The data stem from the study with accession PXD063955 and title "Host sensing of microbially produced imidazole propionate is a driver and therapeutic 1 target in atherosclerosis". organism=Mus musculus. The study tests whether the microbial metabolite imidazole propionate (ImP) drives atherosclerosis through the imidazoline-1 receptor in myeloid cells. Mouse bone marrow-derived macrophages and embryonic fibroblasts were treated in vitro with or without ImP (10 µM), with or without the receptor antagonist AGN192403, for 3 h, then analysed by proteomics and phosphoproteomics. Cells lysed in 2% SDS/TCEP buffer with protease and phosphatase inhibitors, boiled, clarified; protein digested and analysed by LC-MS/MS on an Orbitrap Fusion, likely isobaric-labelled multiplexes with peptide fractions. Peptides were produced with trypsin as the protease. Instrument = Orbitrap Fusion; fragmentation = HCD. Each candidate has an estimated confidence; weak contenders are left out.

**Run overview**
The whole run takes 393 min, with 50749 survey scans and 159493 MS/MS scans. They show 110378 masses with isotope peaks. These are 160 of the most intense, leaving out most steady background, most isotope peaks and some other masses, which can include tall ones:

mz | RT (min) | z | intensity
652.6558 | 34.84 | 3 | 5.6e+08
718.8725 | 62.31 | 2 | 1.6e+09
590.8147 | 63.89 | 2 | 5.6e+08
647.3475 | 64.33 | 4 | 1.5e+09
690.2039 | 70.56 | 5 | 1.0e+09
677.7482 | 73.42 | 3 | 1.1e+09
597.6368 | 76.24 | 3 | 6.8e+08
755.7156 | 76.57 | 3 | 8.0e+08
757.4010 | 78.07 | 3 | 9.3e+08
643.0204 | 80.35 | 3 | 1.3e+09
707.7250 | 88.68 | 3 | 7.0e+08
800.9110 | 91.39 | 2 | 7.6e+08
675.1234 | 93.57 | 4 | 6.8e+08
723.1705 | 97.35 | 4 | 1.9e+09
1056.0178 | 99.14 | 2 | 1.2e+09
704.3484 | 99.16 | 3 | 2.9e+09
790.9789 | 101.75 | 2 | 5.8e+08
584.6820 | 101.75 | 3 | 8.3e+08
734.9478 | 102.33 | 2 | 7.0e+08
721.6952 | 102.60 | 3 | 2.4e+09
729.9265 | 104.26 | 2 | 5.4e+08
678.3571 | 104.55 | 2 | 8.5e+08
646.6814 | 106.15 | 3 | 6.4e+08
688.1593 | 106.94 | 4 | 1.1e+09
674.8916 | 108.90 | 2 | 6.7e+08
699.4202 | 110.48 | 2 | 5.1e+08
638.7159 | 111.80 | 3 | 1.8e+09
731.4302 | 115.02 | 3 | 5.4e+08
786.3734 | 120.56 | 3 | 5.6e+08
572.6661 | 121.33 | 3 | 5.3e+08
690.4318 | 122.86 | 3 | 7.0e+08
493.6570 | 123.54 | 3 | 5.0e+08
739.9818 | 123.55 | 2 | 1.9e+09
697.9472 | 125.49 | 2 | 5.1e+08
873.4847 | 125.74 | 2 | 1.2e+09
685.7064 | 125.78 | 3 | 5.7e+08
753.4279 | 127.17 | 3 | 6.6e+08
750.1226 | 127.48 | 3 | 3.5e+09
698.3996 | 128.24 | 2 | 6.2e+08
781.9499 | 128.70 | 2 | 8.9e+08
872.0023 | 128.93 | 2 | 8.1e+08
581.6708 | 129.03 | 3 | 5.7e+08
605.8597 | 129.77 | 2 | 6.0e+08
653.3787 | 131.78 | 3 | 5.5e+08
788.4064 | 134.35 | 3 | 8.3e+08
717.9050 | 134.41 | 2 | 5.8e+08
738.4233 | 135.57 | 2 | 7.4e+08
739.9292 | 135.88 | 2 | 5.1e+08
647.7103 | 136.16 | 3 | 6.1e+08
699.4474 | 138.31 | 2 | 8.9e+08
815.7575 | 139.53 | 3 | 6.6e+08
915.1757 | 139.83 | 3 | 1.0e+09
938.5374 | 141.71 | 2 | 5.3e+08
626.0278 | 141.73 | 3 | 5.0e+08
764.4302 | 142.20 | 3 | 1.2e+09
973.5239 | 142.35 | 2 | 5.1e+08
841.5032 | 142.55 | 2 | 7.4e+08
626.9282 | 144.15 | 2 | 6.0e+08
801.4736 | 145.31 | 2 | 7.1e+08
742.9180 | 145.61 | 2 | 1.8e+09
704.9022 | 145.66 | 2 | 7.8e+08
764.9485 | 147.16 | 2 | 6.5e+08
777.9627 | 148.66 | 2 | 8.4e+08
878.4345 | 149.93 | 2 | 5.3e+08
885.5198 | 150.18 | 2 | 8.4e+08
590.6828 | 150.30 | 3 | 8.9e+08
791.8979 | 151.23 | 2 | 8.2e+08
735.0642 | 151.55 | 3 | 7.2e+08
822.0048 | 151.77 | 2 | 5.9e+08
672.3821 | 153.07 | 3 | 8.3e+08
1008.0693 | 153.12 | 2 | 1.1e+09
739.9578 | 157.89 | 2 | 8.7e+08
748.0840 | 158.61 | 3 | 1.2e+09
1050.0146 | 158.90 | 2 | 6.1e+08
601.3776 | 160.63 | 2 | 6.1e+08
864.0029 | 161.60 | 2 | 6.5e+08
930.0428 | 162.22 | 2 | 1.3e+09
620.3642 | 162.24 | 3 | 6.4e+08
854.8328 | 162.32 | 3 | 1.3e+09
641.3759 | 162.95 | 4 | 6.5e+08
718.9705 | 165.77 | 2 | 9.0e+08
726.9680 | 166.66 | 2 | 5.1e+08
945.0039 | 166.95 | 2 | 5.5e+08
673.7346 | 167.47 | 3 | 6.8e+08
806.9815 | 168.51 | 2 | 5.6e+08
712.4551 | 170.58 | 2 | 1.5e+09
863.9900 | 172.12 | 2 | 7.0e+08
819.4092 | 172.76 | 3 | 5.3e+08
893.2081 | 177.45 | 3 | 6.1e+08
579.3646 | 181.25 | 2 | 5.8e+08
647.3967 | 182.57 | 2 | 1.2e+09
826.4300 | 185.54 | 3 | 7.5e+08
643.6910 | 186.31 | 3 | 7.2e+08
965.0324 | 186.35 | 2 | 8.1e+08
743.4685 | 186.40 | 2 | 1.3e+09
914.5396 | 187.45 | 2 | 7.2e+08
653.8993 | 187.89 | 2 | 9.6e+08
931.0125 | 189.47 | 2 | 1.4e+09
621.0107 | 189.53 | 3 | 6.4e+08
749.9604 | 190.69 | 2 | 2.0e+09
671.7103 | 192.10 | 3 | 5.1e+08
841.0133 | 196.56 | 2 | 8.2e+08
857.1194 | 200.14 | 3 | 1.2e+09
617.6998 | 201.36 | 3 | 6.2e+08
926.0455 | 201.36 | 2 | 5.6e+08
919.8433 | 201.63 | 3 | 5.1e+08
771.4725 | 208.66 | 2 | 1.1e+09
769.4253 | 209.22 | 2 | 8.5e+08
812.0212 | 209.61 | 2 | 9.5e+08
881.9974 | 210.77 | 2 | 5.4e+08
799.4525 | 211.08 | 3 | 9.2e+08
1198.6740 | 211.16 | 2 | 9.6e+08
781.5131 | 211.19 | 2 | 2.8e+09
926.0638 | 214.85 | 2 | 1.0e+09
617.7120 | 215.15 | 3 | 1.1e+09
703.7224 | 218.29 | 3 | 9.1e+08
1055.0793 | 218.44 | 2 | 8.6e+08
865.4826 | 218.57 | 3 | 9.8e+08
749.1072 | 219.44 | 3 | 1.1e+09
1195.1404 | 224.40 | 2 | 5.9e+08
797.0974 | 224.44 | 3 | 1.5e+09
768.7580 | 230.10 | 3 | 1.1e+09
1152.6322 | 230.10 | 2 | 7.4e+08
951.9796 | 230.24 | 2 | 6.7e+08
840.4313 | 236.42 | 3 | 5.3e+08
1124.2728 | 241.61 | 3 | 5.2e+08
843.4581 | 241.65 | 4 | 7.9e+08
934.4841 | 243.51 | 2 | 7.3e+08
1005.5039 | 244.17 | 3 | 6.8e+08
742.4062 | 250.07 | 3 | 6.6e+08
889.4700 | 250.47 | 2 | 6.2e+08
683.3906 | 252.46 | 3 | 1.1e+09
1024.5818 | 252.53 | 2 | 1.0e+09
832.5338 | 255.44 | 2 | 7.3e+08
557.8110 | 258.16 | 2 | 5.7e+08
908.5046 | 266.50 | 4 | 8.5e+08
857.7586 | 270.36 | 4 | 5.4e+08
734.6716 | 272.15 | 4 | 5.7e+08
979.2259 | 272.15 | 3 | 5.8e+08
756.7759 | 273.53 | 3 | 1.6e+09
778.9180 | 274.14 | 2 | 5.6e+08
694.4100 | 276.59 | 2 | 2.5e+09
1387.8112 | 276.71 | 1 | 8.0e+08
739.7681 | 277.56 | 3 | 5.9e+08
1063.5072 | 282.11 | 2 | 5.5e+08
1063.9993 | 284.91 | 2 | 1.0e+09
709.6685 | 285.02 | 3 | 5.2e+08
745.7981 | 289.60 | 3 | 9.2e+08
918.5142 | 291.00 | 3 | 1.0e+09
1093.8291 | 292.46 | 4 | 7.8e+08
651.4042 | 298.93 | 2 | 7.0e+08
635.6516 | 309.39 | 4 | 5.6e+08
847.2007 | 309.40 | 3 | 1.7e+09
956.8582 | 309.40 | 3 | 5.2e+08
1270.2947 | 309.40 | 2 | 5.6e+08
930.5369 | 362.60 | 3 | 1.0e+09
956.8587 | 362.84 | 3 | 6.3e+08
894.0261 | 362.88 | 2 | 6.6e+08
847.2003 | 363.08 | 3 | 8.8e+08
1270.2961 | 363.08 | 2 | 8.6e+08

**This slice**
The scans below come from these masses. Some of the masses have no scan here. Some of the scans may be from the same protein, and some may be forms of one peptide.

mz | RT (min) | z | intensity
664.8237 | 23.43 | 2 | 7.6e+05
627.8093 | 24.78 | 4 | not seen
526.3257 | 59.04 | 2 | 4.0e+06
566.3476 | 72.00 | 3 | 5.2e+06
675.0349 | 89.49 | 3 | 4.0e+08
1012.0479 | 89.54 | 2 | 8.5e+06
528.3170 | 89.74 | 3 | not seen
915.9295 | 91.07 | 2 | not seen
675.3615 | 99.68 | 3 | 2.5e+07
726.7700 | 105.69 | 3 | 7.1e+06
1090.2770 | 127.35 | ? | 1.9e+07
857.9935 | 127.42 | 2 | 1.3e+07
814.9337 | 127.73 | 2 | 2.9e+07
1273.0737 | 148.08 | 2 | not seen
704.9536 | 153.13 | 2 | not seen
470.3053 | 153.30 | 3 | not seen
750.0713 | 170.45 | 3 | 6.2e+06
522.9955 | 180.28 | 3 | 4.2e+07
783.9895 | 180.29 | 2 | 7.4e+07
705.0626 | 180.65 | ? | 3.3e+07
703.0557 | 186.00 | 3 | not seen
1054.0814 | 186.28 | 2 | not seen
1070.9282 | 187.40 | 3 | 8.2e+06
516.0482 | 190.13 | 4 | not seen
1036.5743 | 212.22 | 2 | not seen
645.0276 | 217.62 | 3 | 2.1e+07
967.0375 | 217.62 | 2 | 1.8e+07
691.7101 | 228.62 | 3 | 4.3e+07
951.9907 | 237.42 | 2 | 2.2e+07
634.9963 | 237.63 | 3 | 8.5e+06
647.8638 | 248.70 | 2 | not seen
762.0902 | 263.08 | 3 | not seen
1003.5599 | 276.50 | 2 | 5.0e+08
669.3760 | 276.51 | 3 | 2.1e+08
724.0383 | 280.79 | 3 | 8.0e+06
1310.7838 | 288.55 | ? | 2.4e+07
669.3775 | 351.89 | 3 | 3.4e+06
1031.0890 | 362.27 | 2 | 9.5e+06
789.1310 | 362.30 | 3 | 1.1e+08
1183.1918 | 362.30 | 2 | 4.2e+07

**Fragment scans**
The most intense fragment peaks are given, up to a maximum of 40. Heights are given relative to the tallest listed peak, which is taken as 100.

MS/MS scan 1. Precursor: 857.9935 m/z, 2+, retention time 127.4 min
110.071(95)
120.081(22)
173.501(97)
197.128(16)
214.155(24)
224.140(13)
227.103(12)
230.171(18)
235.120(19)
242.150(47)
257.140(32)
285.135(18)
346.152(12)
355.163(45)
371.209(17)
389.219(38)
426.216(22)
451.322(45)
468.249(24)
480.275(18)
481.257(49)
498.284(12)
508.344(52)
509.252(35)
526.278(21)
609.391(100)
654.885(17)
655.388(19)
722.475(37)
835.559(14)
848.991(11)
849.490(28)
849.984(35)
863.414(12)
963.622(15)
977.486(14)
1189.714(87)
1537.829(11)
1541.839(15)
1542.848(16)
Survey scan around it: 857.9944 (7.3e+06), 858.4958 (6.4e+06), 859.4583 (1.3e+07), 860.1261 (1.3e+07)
Peak assignments:
mz,ion
110.07,Imm-H
120.08,Imm-F
214.16,a2
224.14,b2-H2O
227.10,int(PE)
235.12,int(HP)
242.15,b2
257.14,int(FH-CO)
285.14,int(FH)
355.16,int(PEQ)
371.21,b3-H2O
389.22,b3
451.32,y1
468.25,int(PEQL)
498.28,a4
508.34,y2
509.25,b4-NH3
526.28,b4
609.39,y3
654.89,y9-H2O^2
655.39,y9-H2O^2+i
722.48,y4
835.56,y5
848.99,parent-H2O^2
849.49,parent-NH3^2
849.98,parent-NH3^2+i
863.41,b7-NH3
963.62,y6
1189.71,y8
Sequence: QLFHPEQLITGK(+304.21) (99%)
Source protein: Tubulin alpha-1A chain (Tuba1a, P68369) (or a close relative)

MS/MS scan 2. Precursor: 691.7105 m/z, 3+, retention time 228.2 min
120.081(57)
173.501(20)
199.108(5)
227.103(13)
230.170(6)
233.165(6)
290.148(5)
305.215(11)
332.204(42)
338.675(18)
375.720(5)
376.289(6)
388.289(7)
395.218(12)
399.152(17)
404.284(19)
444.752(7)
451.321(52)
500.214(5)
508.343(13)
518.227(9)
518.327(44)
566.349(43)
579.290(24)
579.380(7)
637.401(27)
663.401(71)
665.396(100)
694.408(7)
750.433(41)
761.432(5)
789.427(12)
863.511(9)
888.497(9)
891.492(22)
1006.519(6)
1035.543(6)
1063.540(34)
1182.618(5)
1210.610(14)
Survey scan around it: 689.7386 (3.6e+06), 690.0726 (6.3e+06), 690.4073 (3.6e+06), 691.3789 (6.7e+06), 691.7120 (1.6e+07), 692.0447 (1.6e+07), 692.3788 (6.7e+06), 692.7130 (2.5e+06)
Peak assignments:
mz,ion
120.08,Imm-F
199.11,int(PE-CO)
227.10,int(PE)
305.22,tag ion
332.20,y3^2
375.72,y4^2
376.29,a1
399.15,int(PEN(+0.98)G)
404.28,b1
451.32,y1
518.33,b2
566.35,y2
637.40,a3
663.40,y3
665.40,b3
750.43,y4
863.51,y5
891.49,b5
1006.52,b6
1035.54,a7
1063.54,b7
1182.62,a8
1210.61,b8
Sequence: (+304.21)-VNFPEN(+0.98)GFLSPDK(+304.21) (99%)
Source protein: DnaJ homolog subfamily A member 1 (Dnaja1, P63037)

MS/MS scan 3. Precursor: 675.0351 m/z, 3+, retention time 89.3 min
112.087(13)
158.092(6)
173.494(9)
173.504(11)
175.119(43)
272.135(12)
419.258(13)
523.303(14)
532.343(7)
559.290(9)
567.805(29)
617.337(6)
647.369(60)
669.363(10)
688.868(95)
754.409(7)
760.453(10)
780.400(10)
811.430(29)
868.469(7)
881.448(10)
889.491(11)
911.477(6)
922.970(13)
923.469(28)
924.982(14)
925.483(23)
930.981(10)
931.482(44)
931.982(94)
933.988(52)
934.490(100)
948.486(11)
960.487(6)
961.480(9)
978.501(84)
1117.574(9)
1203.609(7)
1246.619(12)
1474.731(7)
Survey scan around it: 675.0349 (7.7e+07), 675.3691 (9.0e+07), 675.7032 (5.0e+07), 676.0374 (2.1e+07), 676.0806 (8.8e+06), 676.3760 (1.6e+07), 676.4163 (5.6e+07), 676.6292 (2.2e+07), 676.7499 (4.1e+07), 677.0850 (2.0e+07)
Peak assignments:
mz,ion
112.09,Imm-R-NH3
158.09,y1-NH3
175.12,y1
272.14,y2-NH3
419.26,b1
523.30,b6^2
532.34,b2
559.29,y9-NH3^2
567.81,y9^2
617.34,y5
647.37,b3
669.36,parent-NH3^3
688.87,y11^2
754.41,b10^2
760.45,b4
780.40,y6
811.43,b11^2
881.45,y7
889.49,b5
960.49,y8-H2O
961.48,y8-NH3
978.50,y8
1117.57,y9-NH3
1246.62,y10-NH3
1474.73,y12-NH3
Sequence: (+304.21)-NLDIERPTYTNLNR (99%)
Source protein: Tubulin alpha-1A chain (Tuba1a, P68369) (or a close relative)

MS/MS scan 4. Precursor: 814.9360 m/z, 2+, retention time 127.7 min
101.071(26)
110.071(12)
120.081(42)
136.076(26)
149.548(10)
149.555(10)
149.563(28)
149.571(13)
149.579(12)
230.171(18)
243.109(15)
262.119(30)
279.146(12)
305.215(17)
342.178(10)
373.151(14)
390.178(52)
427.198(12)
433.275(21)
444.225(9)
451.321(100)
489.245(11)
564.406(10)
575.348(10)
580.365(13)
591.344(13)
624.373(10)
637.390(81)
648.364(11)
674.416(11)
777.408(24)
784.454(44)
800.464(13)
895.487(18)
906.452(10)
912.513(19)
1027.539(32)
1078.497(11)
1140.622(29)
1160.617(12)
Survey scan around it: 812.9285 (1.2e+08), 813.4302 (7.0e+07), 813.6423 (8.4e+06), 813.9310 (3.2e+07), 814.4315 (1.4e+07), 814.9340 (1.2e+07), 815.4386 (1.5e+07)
Peak assignments:
mz,ion
101.07,Imm-Q
120.08,Imm-F
243.11,int(NQ)
262.12,b2
305.22,tag ion
342.18,int(NQV)
373.15,b3-NH3
390.18,b3
451.32,y1
489.25,b4
580.37,y2
637.39,y3
784.45,y4
895.49,y5-NH3
912.51,y5
1027.54,y6
1140.62,y7
Sequence: FNQVLDQFGEK(+304.21) (99%)
Source protein: 26S proteasome non-ATPase regulatory subunit 3 (Psmd3, P14685)

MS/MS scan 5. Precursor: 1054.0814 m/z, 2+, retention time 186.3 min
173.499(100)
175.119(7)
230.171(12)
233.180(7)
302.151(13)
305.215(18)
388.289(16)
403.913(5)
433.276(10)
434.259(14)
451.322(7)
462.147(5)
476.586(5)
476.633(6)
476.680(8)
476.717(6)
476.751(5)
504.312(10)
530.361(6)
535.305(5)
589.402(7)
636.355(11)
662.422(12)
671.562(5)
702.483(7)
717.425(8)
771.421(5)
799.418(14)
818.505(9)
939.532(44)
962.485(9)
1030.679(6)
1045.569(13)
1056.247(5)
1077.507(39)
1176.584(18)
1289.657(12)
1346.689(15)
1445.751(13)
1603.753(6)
Peak assignments:
mz,ion
305.22,tag ion
434.26,b1
530.36,int(K(+304.21)P)
535.31,b2
589.40,int(GVK(+304.21))
636.36,b3
662.42,y3
702.48,int(LGVK(+304.21))
771.42,a4
799.42,b4
818.51,y5
939.53,b11^2
962.49,b5
1045.57,parent-NH3^2
1077.51,b6
1176.58,b7
1289.66,b8
1346.69,b9
1445.75,b10
Sequence: (+304.21)-ETTYYDVLGVK(+304.21)PN (99%)
Source protein: DnaJ homolog subfamily A member 1 (Dnaja1, P63037)

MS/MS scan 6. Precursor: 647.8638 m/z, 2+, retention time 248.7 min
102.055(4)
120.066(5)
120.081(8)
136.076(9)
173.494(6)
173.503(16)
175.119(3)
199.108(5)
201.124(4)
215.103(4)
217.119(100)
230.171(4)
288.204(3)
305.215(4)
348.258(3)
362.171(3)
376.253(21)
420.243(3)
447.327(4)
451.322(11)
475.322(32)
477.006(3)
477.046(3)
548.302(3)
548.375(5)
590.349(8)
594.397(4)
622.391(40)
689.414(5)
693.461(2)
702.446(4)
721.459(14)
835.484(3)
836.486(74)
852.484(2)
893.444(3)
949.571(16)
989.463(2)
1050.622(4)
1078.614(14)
Peak assignments:
mz,ion
102.06,y1-H2O
120.07,y1
120.08,Imm-F
199.11,y2-H2O
215.10,int(VD)
217.12,y2
305.22,tag ion
348.26,a1
362.17,int(FVD)
376.25,b1
447.33,a2
475.32,b2
594.40,a3
622.39,b3
693.46,a4
721.46,b4
836.49,b5
949.57,b6
1050.62,a7
1078.61,b7
Sequence: (+304.21)-AVFVDLEPT (99%)
Source protein: Tubulin alpha-1A chain (Tuba1a, P68369) (or a close relative)

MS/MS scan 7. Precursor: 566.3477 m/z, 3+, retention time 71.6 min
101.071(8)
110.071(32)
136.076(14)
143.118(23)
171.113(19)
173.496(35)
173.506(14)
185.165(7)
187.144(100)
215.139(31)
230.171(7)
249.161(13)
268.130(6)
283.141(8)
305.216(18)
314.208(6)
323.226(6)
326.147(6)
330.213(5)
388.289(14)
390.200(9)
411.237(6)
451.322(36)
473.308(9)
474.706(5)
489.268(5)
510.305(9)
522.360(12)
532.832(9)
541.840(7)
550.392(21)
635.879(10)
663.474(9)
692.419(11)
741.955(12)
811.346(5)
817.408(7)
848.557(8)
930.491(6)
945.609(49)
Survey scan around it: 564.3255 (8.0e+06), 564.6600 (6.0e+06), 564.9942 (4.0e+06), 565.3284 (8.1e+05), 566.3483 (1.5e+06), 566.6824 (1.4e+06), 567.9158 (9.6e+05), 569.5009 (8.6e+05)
Peak assignments:
mz,ion
101.07,Imm-Q
110.07,Imm-H
187.14,a2
215.14,b2
283.14,int(PGQ)
305.22,tag ion
314.21,b3
326.15,int(TSH)
451.32,y1
473.31,y6^2
541.84,y7^2
550.39,y2
635.88,y9^2
663.47,y3
692.42,y10^2
741.96,y11^2
848.56,y5
945.61,y6
Sequence: TIVITSHPGQIVK(+304.21) (99%)
Source protein: DnaJ homolog subfamily A member 1 (Dnaja1, P63037)

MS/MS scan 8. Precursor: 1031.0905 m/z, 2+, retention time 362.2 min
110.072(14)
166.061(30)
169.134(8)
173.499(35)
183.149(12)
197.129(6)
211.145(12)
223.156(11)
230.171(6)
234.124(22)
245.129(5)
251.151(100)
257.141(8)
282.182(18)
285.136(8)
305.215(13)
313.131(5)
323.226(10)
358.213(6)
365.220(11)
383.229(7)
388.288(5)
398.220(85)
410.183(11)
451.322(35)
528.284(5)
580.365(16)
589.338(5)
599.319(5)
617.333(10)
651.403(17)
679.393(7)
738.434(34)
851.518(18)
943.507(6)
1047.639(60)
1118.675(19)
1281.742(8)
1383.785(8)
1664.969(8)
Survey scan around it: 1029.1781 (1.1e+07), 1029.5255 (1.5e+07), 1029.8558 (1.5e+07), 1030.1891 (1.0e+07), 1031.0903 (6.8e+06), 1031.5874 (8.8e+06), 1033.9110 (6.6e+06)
Peak assignments:
mz,ion
110.07,Imm-H
169.13,int(PV-CO)
183.15,int(PL-CO)
197.13,int(PV)
211.15,int(PL)
223.16,a2
245.13,int(FP)
251.15,b2
257.14,int(HF-CO)
282.18,int(PLA)
285.14,int(HF)
305.22,tag ion
358.21,int(FPL)
383.23,int(PLAT)
398.22,b3
451.32,y1
580.37,y2
617.33,int(PLATYA)
651.40,y3
679.39,b6
738.43,y4
851.52,y5
943.51,b8
1047.64,y7
1118.68,y8
1281.74,y9
Sequence: IHFPLATYAPVISAEK(+304.21) (99%)
Source protein: Tubulin alpha-1A chain (Tuba1a, P68369) (or a close relative)

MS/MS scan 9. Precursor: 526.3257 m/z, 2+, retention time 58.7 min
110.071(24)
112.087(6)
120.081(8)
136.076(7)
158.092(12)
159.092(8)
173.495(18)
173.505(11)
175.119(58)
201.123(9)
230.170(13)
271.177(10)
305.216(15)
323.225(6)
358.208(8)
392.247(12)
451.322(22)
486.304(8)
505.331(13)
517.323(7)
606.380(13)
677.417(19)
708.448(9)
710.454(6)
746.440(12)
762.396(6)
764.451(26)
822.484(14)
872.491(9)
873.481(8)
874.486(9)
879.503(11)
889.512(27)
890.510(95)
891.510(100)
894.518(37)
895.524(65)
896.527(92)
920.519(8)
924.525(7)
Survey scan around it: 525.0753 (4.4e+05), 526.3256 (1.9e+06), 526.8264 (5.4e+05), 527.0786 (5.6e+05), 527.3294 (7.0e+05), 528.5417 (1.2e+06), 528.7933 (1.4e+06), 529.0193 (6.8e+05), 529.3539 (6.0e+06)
Peak assignments:
mz,ion
112.09,Imm-R-NH3
158.09,y1-NH3
175.12,y1
271.18,y2-NH3
305.22,tag ion
358.21,y3-NH3
392.25,b1
505.33,b2
517.32,parent-H2O^2
606.38,b3
677.42,b4
746.44,b5-H2O
764.45,b5
Sequence: (+304.21)-SITASLR (99%)
Source protein: Tubulin alpha-1A chain (Tuba1a, P68369) (or a close relative)

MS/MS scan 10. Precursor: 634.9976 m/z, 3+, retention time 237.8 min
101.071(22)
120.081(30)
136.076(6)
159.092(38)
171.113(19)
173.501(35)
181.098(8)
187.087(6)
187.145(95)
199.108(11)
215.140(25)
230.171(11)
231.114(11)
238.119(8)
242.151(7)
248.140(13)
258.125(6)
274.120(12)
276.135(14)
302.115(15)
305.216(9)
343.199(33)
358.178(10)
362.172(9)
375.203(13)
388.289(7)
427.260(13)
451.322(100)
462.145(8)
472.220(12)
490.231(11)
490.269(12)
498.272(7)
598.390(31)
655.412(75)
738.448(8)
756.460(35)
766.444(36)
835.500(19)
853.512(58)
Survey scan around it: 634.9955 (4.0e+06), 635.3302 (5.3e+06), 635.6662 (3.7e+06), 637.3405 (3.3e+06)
Peak assignments:
mz,ion
101.07,Imm-Q
120.08,Imm-F
159.09,Imm-W
171.11,int(PT-CO)
181.10,int(PT-H2O)
187.15,a2
199.11,int(PT)
215.14,b2
242.15,int(IQ)
248.14,int(QF-CO)
274.12,int(DW-CO)
276.14,int(QF)
302.12,int(DW)
305.22,tag ion
343.20,b3
362.17,int(FVD)
375.20,int(QFV)
427.26,y5^2
451.32,y1
462.15,int(DWC(+57.02))
490.23,int(QFVD)
490.27,b4
498.27,y6-H2O^2
598.39,y2
655.41,y3
738.45,y4-H2O
756.46,y4
835.50,y5-H2O
853.51,y5
Sequence: TIQFVDWC(+57.02)PTGFK(+304.21) (99%)
Source protein: Tubulin alpha-1A chain (Tuba1a, P68369) (or a close relative)

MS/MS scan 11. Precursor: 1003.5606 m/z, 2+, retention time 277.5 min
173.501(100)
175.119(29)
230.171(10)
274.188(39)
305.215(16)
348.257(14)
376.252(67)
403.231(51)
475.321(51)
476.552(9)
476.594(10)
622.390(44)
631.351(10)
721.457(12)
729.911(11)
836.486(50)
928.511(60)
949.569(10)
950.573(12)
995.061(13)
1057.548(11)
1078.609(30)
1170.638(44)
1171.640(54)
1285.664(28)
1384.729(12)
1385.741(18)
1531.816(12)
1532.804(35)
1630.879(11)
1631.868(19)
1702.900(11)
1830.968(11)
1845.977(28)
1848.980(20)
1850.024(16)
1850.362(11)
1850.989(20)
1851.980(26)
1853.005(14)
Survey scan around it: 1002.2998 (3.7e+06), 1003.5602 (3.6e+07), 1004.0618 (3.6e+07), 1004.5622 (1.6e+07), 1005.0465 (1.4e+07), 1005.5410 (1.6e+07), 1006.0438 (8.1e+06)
Compared with scan 6, this peptide measures about 711.39 Da heavier. The peaks in common include that scan's b1, b2, b3, b4, b5, b6 and b7. Moved by the same mass: scan 6's y2 to 928.51 (y8 here).
Peak assignments:
mz,ion
175.12,y1
274.19,y2
305.22,tag ion
348.26,a1
376.25,b1
403.23,y3
475.32,b2
622.39,b3
721.46,b4
836.49,b5
928.51,y8
949.57,b6
1057.55,y9
1078.61,b7
1170.64,y10
1171.64,y10+i
1285.66,y11
1384.73,y12
1385.74,y12+i
1531.82,y13
1630.88,y14
Sequence: (+304.21)-AVFVDLEPTVIDEVR (99%)
Source protein: Tubulin alpha-1A chain (Tuba1a, P68369) (or a close relative)

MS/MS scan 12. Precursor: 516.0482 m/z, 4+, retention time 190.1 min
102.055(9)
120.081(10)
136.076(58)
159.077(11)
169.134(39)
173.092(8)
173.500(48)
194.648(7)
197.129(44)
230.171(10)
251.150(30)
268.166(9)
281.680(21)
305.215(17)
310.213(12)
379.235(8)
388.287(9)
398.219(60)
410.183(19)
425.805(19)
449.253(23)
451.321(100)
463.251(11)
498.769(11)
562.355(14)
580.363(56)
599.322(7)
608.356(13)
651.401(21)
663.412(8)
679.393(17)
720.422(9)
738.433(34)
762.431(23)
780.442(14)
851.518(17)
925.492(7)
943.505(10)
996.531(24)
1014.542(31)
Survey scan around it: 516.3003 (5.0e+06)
The same neutral mass as scan 8, at another charge, but 172 min earlier. Shared peaks include scan 8's b3, b6, b8, y1, y2, y3, y4 and y5.
Peak assignments:
mz,ion
102.06,Imm-E
120.08,Imm-F
136.08,Imm-Y
159.08,int(SA)
169.13,int(PV-CO)
173.09,int(AT)
197.13,int(PV)
251.15,b2
268.17,int(APV)
281.68,y2-H2O^2
305.22,tag ion
310.21,int(PVI)
398.22,b3
451.32,y1
463.25,b8-H2O^2
498.77,b9-H2O^2
562.36,y2-H2O
580.36,y2
608.36,b5
651.40,y3
679.39,b6
720.42,y4-H2O
738.43,y4
762.43,b7-H2O
780.44,b7
851.52,y5
925.49,b8-H2O
943.51,b8
996.53,b9-H2O
1014.54,b9
Sequence: IHFPLATYAPVISAEK(+304.21) (99%)
Source protein: Tubulin alpha-1A chain (Tuba1a, P68369) (or a close relative)

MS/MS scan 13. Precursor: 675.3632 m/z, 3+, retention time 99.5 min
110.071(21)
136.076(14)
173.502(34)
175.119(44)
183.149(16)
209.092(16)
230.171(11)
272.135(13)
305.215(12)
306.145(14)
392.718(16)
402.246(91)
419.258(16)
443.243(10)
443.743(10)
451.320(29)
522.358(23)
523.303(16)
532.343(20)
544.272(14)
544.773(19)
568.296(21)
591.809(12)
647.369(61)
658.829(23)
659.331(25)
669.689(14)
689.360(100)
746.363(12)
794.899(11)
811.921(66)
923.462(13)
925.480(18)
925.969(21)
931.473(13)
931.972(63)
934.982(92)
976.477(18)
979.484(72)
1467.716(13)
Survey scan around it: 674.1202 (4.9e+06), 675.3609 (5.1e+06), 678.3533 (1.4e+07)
Relative to scan 3, this peptide measures about 0.98 Da heavier. Recurring here: that scan's b1, b2, b3, b6^2 and y1. Moved by the same mass, divided by the ion's charge: scan 3's b11^2 to 811.92, y8 to 979.48, y9^2 to 568.30, y11^2 to 689.36.
Peak assignments:
mz,ion
136.08,Imm-Y
175.12,y1
272.14,y2-NH3
305.22,tag ion
402.25,y3
419.26,b1
523.30,b6^2
532.34,b2
568.30,y9^2
647.37,b3
669.69,parent-NH3^3
689.36,y11^2
794.90,y13-NH3^2
811.92,b11^2
925.48,b13^2
979.48,y8
Sequence: (+304.21)-NLDIERPTYTN(+0.98)LNR (99%)
Source protein: Tubulin alpha-1A chain (Tuba1a, P68369) (or a close relative)

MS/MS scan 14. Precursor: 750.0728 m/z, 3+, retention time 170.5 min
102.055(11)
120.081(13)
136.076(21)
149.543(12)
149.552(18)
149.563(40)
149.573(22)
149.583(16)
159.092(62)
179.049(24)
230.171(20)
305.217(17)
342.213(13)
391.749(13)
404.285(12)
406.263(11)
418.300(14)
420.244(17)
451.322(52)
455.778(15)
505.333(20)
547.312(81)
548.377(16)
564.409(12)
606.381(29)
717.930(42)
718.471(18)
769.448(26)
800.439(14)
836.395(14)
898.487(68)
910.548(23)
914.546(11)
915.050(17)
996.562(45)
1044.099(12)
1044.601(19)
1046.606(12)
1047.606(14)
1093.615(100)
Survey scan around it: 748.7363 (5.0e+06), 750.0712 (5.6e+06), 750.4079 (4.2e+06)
Peak assignments:
mz,ion
102.06,Imm-E
136.08,Imm-Y
159.09,Imm-W
305.22,tag ion
342.21,y3-NH3
406.26,b1
505.33,b2
547.31,y10^2
606.38,b3
769.45,b4
800.44,y7
898.49,b5
996.56,y9
1093.62,y10
Sequence: (+304.21)-TVTYEWAPPVQNQALAR (99%)
Source protein: Testin (Tes, P47226)

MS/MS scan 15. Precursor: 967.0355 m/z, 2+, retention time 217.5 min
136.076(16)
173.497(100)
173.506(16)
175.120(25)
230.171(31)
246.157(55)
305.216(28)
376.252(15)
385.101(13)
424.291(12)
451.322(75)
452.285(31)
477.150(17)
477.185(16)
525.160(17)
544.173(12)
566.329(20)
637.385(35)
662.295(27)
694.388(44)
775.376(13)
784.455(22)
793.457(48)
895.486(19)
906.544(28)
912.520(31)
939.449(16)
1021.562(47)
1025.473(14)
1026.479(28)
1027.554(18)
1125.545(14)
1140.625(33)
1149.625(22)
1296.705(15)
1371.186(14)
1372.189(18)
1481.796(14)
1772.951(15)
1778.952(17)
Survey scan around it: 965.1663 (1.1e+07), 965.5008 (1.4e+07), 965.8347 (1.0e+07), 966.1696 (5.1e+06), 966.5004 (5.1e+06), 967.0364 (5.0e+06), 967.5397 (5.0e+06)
Relative to scan 4, the neutral mass is about 304.20 Da heavier. Shared peaks include that scan's y1, y3, y4, y5, y6 and y7. Moved by the same mass: that scan's b2 to 566.33, b3 to 694.39, b4 to 793.46.
Peak assignments:
mz,ion
305.22,tag ion
424.29,a1
451.32,y1
452.29,b1
566.33,b2
637.39,y3
694.39,b3
784.46,y4
793.46,b4
895.49,y5-NH3
906.54,b5
912.52,y5
1021.56,b6
1027.55,y6
1140.63,y7
1149.63,b7
1296.71,b8
1481.80,y10
Sequence: (+304.21)-FNQVLDQFGEK(+304.21) (99%)
Source protein: 26S proteasome non-ATPase regulatory subunit 3 (Psmd3, P14685)

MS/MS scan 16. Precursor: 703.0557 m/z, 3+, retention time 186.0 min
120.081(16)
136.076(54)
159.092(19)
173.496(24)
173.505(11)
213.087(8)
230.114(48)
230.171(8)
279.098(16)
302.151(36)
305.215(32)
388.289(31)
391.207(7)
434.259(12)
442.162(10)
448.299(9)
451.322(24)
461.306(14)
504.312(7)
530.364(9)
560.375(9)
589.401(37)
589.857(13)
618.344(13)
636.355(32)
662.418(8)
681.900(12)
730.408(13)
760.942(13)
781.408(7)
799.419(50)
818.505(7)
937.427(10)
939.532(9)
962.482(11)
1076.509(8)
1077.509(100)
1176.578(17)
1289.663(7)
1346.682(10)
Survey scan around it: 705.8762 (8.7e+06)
The same neutral mass as scan 5, in a different charge state and at about the same time. The peaks in common include scan 5's b5, b6, b7, b8, b9, b11^2, y3 and y5.
Peak assignments:
mz,ion
136.08,Imm-Y
213.09,y2-NH3
230.11,y2
279.10,int(YD)
305.22,tag ion
434.26,b1
442.16,int(YYD)
530.36,int(K(+304.21)P)
589.40,int(GVK(+304.21))
618.34,b3-H2O
636.36,b3
662.42,y3
781.41,b4-H2O
799.42,b4
818.51,y5
939.53,b11^2
962.48,b5
1077.51,b6
1176.58,b7
1289.66,b8
1346.68,b9
Sequence: (+304.21)-ETTYYDVLGVK(+304.21)PN (99%)
Source protein: DnaJ homolog subfamily A member 1 (Dnaja1, P63037)

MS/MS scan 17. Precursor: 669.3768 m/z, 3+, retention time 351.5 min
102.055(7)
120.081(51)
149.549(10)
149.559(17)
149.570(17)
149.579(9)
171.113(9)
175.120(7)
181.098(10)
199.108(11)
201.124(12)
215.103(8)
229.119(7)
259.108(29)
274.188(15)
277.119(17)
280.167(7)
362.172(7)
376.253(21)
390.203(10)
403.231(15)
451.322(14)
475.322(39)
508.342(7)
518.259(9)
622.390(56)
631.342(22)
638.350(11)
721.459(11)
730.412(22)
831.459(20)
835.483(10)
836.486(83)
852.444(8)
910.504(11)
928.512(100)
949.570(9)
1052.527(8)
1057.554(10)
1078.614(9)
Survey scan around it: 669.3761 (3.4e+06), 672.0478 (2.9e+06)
Same neutral mass as scan 11, at another charge, but 74 min later. The peaks in common include scan 11's b5, b6, b7, y1, y2, y3, y8 and y9.
Peak assignments:
mz,ion
102.06,Imm-E
120.08,Imm-F
171.11,int(PT-CO)
175.12,y1
181.10,int(PT-H2O)
199.11,int(PT)
201.12,int(TV)
215.10,int(VD)
229.12,int(DL)
274.19,y2
362.17,int(FVD)
376.25,b1
403.23,y3
475.32,b2
518.26,y4
622.39,b3
631.34,y5
721.46,b4
730.41,y6
831.46,y7
836.49,b5
910.50,y8-H2O
928.51,y8
949.57,b6
1057.55,y9
1078.61,b7
Sequence: (+304.21)-AVFVDLEPTVIDEVR (99%)
Source protein: Tubulin alpha-1A chain (Tuba1a, P68369) (or a close relative)

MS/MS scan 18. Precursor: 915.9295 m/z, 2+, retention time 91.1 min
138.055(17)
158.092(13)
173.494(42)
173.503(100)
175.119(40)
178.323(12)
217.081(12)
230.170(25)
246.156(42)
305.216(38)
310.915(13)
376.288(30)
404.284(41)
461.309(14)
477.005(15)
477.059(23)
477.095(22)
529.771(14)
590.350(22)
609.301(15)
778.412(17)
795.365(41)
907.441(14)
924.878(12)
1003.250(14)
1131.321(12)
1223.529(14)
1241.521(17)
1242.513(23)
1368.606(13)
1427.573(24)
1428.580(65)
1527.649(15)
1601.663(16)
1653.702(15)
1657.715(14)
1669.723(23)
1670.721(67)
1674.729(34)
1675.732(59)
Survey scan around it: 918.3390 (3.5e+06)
Peak assignments:
mz,ion
158.09,y1-NH3
175.12,y1
246.16,y2
305.22,tag ion
376.29,a1
404.28,b1
461.31,b2
590.35,b3
609.30,y5
778.41,b5
795.37,y7
907.44,b6
1241.52,y11
1427.57,y13
Sequence: (+304.21)-VGEGMEEGEFSEAR (99%)
Source protein: Tubulin alpha-1A chain (Tuba1a, P68369) (or a close relative)

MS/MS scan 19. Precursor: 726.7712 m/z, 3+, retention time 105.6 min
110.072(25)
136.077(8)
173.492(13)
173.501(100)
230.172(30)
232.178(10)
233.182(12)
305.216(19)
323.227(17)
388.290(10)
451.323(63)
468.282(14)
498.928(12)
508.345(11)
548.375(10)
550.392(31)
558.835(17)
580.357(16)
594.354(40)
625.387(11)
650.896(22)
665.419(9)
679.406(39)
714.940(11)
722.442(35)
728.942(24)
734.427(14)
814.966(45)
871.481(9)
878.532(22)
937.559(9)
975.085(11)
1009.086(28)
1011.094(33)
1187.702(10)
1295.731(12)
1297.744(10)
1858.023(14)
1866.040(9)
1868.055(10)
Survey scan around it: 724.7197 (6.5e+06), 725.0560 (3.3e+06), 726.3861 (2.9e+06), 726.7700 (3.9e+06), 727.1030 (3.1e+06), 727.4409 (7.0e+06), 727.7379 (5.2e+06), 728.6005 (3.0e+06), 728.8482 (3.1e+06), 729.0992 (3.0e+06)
Peak assignments:
mz,ion
136.08,Imm-Y
305.22,tag ion
451.32,y1
468.28,b1
550.39,y2
558.84,b4^2
594.35,b5^2
650.90,b6^2
665.42,y3
679.41,b7^2
722.44,y4
728.94,b8^2
814.97,b10^2
878.53,y6
1187.70,b5
Sequence: (+304.21)-YK(+304.21)SEALGVGDVK(+304.21) (99%)
Source protein: Testin (Tes, P47226)

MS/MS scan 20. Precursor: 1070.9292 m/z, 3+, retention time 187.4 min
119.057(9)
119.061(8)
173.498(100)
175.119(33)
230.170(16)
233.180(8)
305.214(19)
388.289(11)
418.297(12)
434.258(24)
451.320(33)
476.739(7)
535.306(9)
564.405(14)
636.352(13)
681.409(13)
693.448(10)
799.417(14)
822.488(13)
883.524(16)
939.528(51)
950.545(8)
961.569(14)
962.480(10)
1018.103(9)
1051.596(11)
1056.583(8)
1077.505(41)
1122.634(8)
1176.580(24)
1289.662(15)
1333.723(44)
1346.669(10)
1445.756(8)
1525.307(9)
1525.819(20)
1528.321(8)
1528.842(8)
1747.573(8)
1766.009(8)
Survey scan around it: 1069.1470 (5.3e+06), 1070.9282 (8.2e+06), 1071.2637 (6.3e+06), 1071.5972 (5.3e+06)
Relative to scan 5, this peptide measures about 1103.62 Da heavier. The peaks in common include that scan's b4, b5, b6, b7, b8, b9, b10 and b11^2.
Peak assignments:
mz,ion
305.21,tag ion
434.26,b1
451.32,y1
535.31,b2
564.41,y2
636.35,b3
693.45,y3
799.42,b4
822.49,y4
883.52,y10^2
939.53,b11^2
950.55,y5
961.57,y12^2
962.48,b5
1018.10,y13^2
1051.60,y6
1077.51,b6
1122.63,y7
1176.58,b7
1289.66,b8
1333.72,y9
1346.67,b9
1445.76,b10
Sequence: (+304.21)-ETTYYDVLGVK(+304.21)PNATQEELK(+304.21) (99%)
Source protein: DnaJ homolog subfamily A member 1 (Dnaja1, P63037)

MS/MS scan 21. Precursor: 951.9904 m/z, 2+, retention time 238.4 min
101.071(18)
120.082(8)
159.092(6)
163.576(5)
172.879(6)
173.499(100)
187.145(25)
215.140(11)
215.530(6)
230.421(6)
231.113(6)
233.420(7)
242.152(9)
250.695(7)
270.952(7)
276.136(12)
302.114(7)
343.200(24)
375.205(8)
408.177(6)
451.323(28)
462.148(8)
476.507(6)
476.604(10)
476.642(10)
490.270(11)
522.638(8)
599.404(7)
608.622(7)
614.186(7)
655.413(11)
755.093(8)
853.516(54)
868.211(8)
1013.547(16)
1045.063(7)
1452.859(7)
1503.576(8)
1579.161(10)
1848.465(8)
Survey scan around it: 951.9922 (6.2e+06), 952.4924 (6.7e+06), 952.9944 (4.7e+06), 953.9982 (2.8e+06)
Same neutral mass as scan 10, at another charge. Shared peaks include that scan's b2, b3, b4, y1, y3 and y5.
Peak assignments:
mz,ion
101.07,Imm-Q
120.08,Imm-F
159.09,Imm-W
187.15,a2
215.14,b2
343.20,b3
375.21,int(QFV)
451.32,y1
462.15,int(DWC(+57.02))
490.27,b4
655.41,y3
853.52,y5
1013.55,y6
Sequence: TIQFVDWC(+57.02)PTGFK(+304.21) (99%)
Source protein: Tubulin alpha-1A chain (Tuba1a, P68369) (or a close relative)

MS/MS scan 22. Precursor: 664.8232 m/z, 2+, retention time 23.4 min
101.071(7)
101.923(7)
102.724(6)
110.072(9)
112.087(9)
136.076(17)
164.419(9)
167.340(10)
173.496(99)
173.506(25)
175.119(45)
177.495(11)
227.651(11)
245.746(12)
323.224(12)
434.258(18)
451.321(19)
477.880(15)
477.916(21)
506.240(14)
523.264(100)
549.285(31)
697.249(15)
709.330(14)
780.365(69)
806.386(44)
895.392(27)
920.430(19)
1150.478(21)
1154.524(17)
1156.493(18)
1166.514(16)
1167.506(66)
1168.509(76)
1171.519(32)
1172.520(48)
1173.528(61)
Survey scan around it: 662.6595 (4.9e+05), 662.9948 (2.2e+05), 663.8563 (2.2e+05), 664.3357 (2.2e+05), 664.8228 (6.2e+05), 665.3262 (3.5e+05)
Peak assignments:
mz,ion
112.09,Imm-R-NH3
136.08,Imm-Y
175.12,y1
434.26,b1
506.24,y4-NH3
523.26,y4
549.29,b2
709.33,y6
780.37,y7
806.39,b5
895.39,y8
920.43,b6
1154.52,b8
Sequence: (+304.21)-EDAAN(+0.98)NYAR (99%)
Source protein: Tubulin alpha-1A chain (Tuba1a, P68369) (or a close relative)

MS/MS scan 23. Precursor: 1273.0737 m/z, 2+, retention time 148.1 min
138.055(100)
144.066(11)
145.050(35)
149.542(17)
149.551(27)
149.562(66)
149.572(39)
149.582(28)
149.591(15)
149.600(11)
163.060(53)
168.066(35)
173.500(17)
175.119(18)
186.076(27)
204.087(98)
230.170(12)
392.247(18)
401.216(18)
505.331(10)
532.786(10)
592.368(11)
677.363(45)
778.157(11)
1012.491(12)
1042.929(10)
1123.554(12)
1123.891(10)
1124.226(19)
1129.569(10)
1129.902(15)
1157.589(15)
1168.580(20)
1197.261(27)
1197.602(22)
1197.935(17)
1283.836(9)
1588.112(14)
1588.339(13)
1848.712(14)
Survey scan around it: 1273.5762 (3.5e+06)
Peak assignments: no assignments
Sequence: none found

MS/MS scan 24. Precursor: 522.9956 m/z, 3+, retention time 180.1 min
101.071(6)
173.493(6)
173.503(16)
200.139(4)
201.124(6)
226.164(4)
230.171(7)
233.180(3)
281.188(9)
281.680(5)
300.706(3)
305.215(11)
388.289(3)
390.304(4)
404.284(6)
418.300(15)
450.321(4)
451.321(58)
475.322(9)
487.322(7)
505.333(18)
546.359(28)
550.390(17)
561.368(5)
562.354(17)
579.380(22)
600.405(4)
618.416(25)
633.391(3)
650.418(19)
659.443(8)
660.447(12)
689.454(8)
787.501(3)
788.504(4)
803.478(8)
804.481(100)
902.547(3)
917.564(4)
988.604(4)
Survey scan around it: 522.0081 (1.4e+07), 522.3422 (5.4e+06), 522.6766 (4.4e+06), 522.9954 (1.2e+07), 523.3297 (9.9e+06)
Peak assignments:
mz,ion
101.07,Imm-Q
201.12,int(SL)
226.16,y1^2
281.68,y2-NH3^2
305.22,tag ion
390.30,a1
418.30,b1
451.32,y1
487.32,b2-H2O
505.33,b2
561.37,y2-H2O
562.35,y2-NH3
579.38,y2
600.41,b3-H2O
618.42,b3
633.39,y3-NH3
650.42,y3
689.45,b4
804.48,b5
917.56,b6
988.60,b7
Sequence: (+304.21)-ISLADIAQK(+304.21) (99%)
Source protein: 26S proteasome non-ATPase regulatory subunit 3 (Psmd3, P14685)

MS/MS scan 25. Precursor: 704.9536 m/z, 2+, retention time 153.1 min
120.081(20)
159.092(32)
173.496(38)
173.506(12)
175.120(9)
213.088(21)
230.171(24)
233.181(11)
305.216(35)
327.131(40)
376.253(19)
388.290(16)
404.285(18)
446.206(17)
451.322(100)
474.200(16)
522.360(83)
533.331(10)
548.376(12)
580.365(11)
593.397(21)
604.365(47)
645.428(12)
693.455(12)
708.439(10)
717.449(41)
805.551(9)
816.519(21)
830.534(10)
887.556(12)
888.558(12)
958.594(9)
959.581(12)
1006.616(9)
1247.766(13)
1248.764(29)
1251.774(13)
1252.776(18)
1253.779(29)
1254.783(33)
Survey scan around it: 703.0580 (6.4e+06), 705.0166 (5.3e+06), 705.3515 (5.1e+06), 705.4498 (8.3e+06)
Peak assignments:
mz,ion
305.22,tag ion
376.25,b1
451.32,y1
522.36,y2
593.40,y3
604.37,b3
717.45,b4
805.55,y5
816.52,b5
887.56,b6
888.56,b6+i
958.59,b7
Sequence: (+304.21)-ALDLVAAK(+304.21) (99%)
Source protein: 26S proteasome non-ATPase regulatory subunit 3 (Psmd3, P14685)

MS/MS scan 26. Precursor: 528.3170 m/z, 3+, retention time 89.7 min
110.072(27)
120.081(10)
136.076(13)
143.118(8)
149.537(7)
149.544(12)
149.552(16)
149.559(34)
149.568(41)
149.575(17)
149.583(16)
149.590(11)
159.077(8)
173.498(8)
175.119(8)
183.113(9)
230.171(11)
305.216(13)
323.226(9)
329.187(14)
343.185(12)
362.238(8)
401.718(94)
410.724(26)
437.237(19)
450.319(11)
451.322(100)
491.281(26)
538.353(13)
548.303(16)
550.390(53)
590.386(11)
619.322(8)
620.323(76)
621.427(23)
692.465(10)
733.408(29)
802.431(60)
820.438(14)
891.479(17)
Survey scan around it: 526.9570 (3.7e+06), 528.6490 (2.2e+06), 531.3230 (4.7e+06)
Peak assignments:
mz,ion
159.08,int(SA)
305.22,tag ion
362.24,b1
451.32,y1
491.28,b2
550.39,y2
620.32,b3
621.43,y3
692.47,y4
733.41,b4
802.43,b5-H2O
820.44,b5
891.48,b6
Sequence: (+304.21)-GEELSAAAVK(+304.21) (99%)
Source protein: Low density lipoprotein receptor adapter protein 1 (Ldlrap1, Q8C142)

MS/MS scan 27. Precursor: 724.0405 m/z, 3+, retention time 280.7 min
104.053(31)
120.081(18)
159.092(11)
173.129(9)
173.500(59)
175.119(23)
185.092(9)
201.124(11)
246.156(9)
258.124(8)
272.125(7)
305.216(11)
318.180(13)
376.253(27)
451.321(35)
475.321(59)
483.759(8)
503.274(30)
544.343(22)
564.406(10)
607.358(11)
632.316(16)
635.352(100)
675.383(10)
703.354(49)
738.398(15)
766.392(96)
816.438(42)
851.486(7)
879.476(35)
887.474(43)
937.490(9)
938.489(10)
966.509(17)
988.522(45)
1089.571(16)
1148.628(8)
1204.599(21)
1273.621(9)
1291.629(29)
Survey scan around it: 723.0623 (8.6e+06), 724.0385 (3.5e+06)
Peak assignments:
mz,ion
104.05,Imm-M
159.09,Imm-W
173.13,int(LS-CO)
175.12,y1
201.12,int(LS)
246.16,y2
258.12,int(AW)
272.13,int(AEA)
305.22,tag ion
376.25,b1
475.32,b2
503.27,y4
607.36,a3
632.32,y5
635.35,b3
703.35,y6
738.40,a4
766.39,b4
816.44,y7
851.49,a5
879.48,b5
887.47,y8
966.51,b6
988.52,y9
1089.57,y10
1204.60,y11
1273.62,y12-H2O
1291.63,y12
Sequence: (+304.21)-AVC(+57.02)MLSN(+0.98)TTAIAEAWAR (85%); else (+304.21)-AVC(+57.02)MLSNTTAIAEAWAR isolated at M+1 (15%)
Either deamidation, or the instrument picked a heavier isotope.
Source protein: Tubulin alpha-1A chain (Tuba1a, P68369) (or a close relative)

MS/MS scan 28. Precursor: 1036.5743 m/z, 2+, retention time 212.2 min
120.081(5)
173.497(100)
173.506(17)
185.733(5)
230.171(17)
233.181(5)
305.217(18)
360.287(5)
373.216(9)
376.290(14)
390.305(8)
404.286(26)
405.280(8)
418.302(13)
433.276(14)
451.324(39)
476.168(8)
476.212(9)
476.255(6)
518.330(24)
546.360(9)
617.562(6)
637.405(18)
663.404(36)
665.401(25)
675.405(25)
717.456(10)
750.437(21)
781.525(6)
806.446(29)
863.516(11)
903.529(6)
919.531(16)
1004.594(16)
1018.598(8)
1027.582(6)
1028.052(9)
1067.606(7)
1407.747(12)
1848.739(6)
Relative to scan 2, this peptide measures about 0.98 Da lighter. The peaks in common include that scan's b1, b2, b3, y1, y3, y4 and y5.
Peak assignments:
mz,ion
120.08,Imm-F
305.22,tag ion
376.29,a1
404.29,b1
451.32,y1
518.33,b2
637.41,a3
663.40,y3
665.40,b3
750.44,y4
863.52,y5
1067.61,y7
1407.75,y10
Sequence: (+304.21)-VNFPENGFLSPDK(+304.21) (99%)
Source protein: DnaJ homolog subfamily A member 1 (Dnaja1, P63037)

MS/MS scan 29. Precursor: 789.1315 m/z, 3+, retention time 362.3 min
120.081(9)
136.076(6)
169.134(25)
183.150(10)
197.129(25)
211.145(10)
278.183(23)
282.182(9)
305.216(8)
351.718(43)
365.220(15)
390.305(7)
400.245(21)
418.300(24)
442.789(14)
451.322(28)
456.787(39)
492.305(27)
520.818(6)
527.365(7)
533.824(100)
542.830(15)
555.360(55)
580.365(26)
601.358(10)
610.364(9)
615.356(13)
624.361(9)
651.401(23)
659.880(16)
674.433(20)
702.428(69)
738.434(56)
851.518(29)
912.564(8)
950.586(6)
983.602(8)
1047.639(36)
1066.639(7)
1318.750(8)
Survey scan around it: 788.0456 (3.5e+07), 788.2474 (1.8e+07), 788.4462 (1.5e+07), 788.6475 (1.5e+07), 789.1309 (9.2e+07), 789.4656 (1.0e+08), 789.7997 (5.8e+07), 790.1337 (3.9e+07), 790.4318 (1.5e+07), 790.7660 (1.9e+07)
Relative to scan 8, this peptide measures about 304.21 Da heavier. The peaks in common include scan 8's y1, y2, y3, y4, y5 and y7. Shifted by that mass: scan 8's b2 to 555.36, b3 to 702.43, b6 to 983.60.
Peak assignments:
mz,ion
120.08,Imm-F
136.08,Imm-Y
169.13,int(PV-CO)
183.15,int(PL-CO)
197.13,int(PV)
211.15,int(PL)
278.18,b2^2
282.18,int(PLA)
305.22,tag ion
351.72,b3^2
390.31,a1
400.25,b4^2
418.30,b1
451.32,y1
456.79,b5^2
492.31,b6^2
527.37,a2
533.82,b7-H2O^2
542.83,b7^2
555.36,b2
580.37,y2
615.36,b8-H2O^2
624.36,b8^2
651.40,y3
659.88,b9^2
674.43,a3
702.43,b3
738.43,y4
851.52,y5
912.56,b5
950.59,y6
983.60,b6
1047.64,y7
1066.64,b7-H2O
1318.75,b9
Sequence: (+304.21)-IHFPLATYAPVISAEK(+304.21) (99%)
Source protein: Tubulin alpha-1A chain (Tuba1a, P68369) (or a close relative)

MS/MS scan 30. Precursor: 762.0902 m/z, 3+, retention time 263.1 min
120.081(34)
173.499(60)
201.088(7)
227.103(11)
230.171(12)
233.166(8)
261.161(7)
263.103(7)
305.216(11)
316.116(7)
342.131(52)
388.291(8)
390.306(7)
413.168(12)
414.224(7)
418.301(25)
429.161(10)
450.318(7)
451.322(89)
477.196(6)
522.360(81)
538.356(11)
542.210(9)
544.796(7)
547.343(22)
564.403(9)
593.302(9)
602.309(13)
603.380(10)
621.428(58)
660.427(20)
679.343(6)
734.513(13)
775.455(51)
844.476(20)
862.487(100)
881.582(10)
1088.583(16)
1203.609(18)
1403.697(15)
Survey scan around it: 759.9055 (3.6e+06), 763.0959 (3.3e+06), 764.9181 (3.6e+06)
Peak assignments:
mz,ion
120.08,Imm-F
201.09,int(AE)
227.10,int(PE)
233.17,int(FI-CO)
261.16,int(FI)
305.22,tag ion
316.12,int(EDA)
342.13,int(PED)
390.31,a1
413.17,int(PEDA)
418.30,b1
429.16,int(DSPE)
451.32,y1
522.36,y2
542.21,int(PEDAE)
547.34,b2
621.43,y3
660.43,b3
734.51,y4
775.46,b4
844.48,b5-H2O
862.49,b5
881.58,y5
1088.58,b7
1203.61,b8
1403.70,b10
Sequence: (+304.21)-LQ(+0.98)LDSPEDAEFIVAK(+304.21) (99%)
Source protein: 26S proteasome non-ATPase regulatory subunit 3 (Psmd3, P14685)

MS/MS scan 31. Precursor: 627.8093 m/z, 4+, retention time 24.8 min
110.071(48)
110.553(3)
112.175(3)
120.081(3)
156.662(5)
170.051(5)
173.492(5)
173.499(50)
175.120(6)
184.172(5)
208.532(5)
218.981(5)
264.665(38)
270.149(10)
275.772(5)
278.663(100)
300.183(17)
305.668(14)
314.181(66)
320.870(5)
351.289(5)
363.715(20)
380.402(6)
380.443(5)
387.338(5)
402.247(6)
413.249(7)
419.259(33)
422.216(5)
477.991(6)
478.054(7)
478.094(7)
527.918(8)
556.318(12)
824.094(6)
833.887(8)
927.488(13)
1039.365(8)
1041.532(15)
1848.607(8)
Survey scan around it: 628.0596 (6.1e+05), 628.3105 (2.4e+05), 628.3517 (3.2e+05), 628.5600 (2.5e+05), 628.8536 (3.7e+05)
Peak assignments:
mz,ion
110.07,Imm-H
175.12,y1
270.15,b2-NH3^2
278.66,b2^2
305.67,b3-NH3^2
314.18,b3^2
363.72,b4^2
402.25,y3
413.25,b5^2
419.26,b1
527.92,b11^3
556.32,b2
927.49,y8
1041.53,y9
Sequence: (+304.21)-NHAVVC(+57.02)QGC(+57.02)HNAIDPEVQR (99%)
Source protein: Testin (Tes, P47226)

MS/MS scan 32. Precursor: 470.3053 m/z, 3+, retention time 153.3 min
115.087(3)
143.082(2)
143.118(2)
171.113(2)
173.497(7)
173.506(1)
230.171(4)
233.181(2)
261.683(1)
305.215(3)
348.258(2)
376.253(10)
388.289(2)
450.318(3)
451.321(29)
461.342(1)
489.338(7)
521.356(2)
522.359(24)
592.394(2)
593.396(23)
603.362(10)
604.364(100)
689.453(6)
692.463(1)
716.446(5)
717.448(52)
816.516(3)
The same neutral mass as scan 25, in a different charge state and at about the same time. Shared peaks include scan 25's b1, b3, b4, b5, y1, y2 and y3.
Peak assignments:
mz,ion
115.09,int(AA-CO)
143.08,int(AA)
143.12,int(VA-CO)
171.11,int(VA)
261.68,y2^2
305.22,tag ion
348.26,a1
376.25,b1
451.32,y1
461.34,a2
489.34,b2
522.36,y2
593.40,y3
604.36,b3
689.45,a4
692.46,y4
717.45,b4
816.52,b5
Sequence: (+304.21)-ALDLVAAK(+304.21) (99%)
Source protein: 26S proteasome non-ATPase regulatory subunit 3 (Psmd3, P14685)

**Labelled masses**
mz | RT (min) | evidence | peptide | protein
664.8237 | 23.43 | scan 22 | (+304.21)-EDAAN(+0.98)NYAR | Tuba1a (or a close relative)
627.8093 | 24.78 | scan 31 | (+304.21)-NHAVVC(+57.02)QGC(+57.02)HNAIDPEVQR | Tes
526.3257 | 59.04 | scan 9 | (+304.21)-SITASLR | Tuba1a (or a close relative)
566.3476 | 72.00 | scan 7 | TIVITSHPGQIVK(+304.21) | Dnaja1
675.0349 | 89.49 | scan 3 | (+304.21)-NLDIERPTYTNLNR | Tuba1a (or a close relative)
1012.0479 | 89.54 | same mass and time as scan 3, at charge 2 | (+304.21)-NLDIERPTYTNLNR | Tuba1a (or a close relative)
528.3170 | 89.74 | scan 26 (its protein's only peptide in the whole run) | (+304.21)-GEELSAAAVK(+304.21) | Ldlrap1 (rests on one peptide)
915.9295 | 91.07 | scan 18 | (+304.21)-VGEGMEEGEFSEAR | Tuba1a (or a close relative)
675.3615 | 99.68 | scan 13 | (+304.21)-NLDIERPTYTN(+0.98)LNR | Tuba1a (or a close relative)
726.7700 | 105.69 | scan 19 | (+304.21)-YK(+304.21)SEALGVGDVK(+304.21) | Tes
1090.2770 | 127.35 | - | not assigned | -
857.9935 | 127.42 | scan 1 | QLFHPEQLITGK(+304.21) | Tuba1a (or a close relative)
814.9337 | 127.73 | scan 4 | FNQVLDQFGEK(+304.21) | Psmd3
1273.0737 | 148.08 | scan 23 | not assigned | -
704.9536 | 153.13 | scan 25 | (+304.21)-ALDLVAAK(+304.21) | Psmd3
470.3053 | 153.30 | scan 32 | (+304.21)-ALDLVAAK(+304.21) | Psmd3
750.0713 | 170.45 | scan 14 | (+304.21)-TVTYEWAPPVQNQALAR | Tes
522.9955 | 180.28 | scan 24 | (+304.21)-ISLADIAQK(+304.21) | Psmd3
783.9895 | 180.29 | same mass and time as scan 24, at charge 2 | (+304.21)-ISLADIAQK(+304.21) | Psmd3
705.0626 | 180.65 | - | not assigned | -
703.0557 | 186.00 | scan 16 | (+304.21)-ETTYYDVLGVK(+304.21)PN | Dnaja1
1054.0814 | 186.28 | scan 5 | (+304.21)-ETTYYDVLGVK(+304.21)PN | Dnaja1
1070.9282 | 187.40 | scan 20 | (+304.21)-ETTYYDVLGVK(+304.21)PNATQEELK(+304.21) | Dnaja1
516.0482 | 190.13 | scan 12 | IHFPLATYAPVISAEK(+304.21) | Tuba1a (or a close relative)
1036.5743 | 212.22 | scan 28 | (+304.21)-VNFPENGFLSPDK(+304.21) | Dnaja1
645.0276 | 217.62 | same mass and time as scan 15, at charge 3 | (+304.21)-FNQVLDQFGEK(+304.21) | Psmd3
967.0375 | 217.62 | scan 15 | (+304.21)-FNQVLDQFGEK(+304.21) | Psmd3
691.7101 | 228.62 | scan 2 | (+304.21)-VNFPEN(+0.98)GFLSPDK(+304.21) | Dnaja1
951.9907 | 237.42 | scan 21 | TIQFVDWC(+57.02)PTGFK(+304.21) | Tuba1a (or a close relative)
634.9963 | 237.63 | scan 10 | TIQFVDWC(+57.02)PTGFK(+304.21) | Tuba1a (or a close relative)
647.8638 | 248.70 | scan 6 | (+304.21)-AVFVDLEPT | Tuba1a (or a close relative)
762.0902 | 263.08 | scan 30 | (+304.21)-LQ(+0.98)LDSPEDAEFIVAK(+304.21) | Psmd3
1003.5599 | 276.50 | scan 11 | (+304.21)-AVFVDLEPTVIDEVR | Tuba1a (or a close relative)
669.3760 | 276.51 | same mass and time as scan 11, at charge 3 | (+304.21)-AVFVDLEPTVIDEVR | Tuba1a (or a close relative)
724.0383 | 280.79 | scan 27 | (+304.21)-AVC(+57.02)MLSN(+0.98)TTAIAEAWAR | Tuba1a (or a close relative)
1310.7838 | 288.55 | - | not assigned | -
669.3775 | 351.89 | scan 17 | (+304.21)-AVFVDLEPTVIDEVR | Tuba1a (or a close relative)
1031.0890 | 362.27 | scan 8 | IHFPLATYAPVISAEK(+304.21) | Tuba1a (or a close relative)
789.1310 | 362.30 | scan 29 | (+304.21)-IHFPLATYAPVISAEK(+304.21) | Tuba1a (or a close relative)
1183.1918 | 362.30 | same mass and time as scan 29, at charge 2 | (+304.21)-IHFPLATYAPVISAEK(+304.21) | Tuba1a (or a close relative)

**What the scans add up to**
- Scans 1, 3, 6, 8, 9, 10, 11, 12, 13, 17, 18, 21, 22, 27 and 29: 10 peptides of Tubulin alpha-1A chain (Tuba1a, P68369). These scans cover residues 65-79, 85-105, 216-229, 237-243, 265-280, 340-352, 374-390 and 409-422 of its 451 residues. Each could also come from a close relative.
- Scans 2, 5, 7, 16, 20 and 28: 4 peptides of DnaJ homolog subfamily A member 1 (Dnaja1, P63037). These scans cover residues 4-23, 284-296 and 326-338 of its 397 residues.
- Scans 4, 15, 24, 25, 30 and 32: 4 peptides of 26S proteasome non-ATPase regulatory subunit 3 (Psmd3, P14685). These scans cover residues 198-205, 371-381 and 413-436 of its 530 residues.
- Scans 14, 19 and 31: 3 peptides of Testin (Tes, P47226). These scans cover residues 113-129, 187-198 and 358-376 of its 423 residues.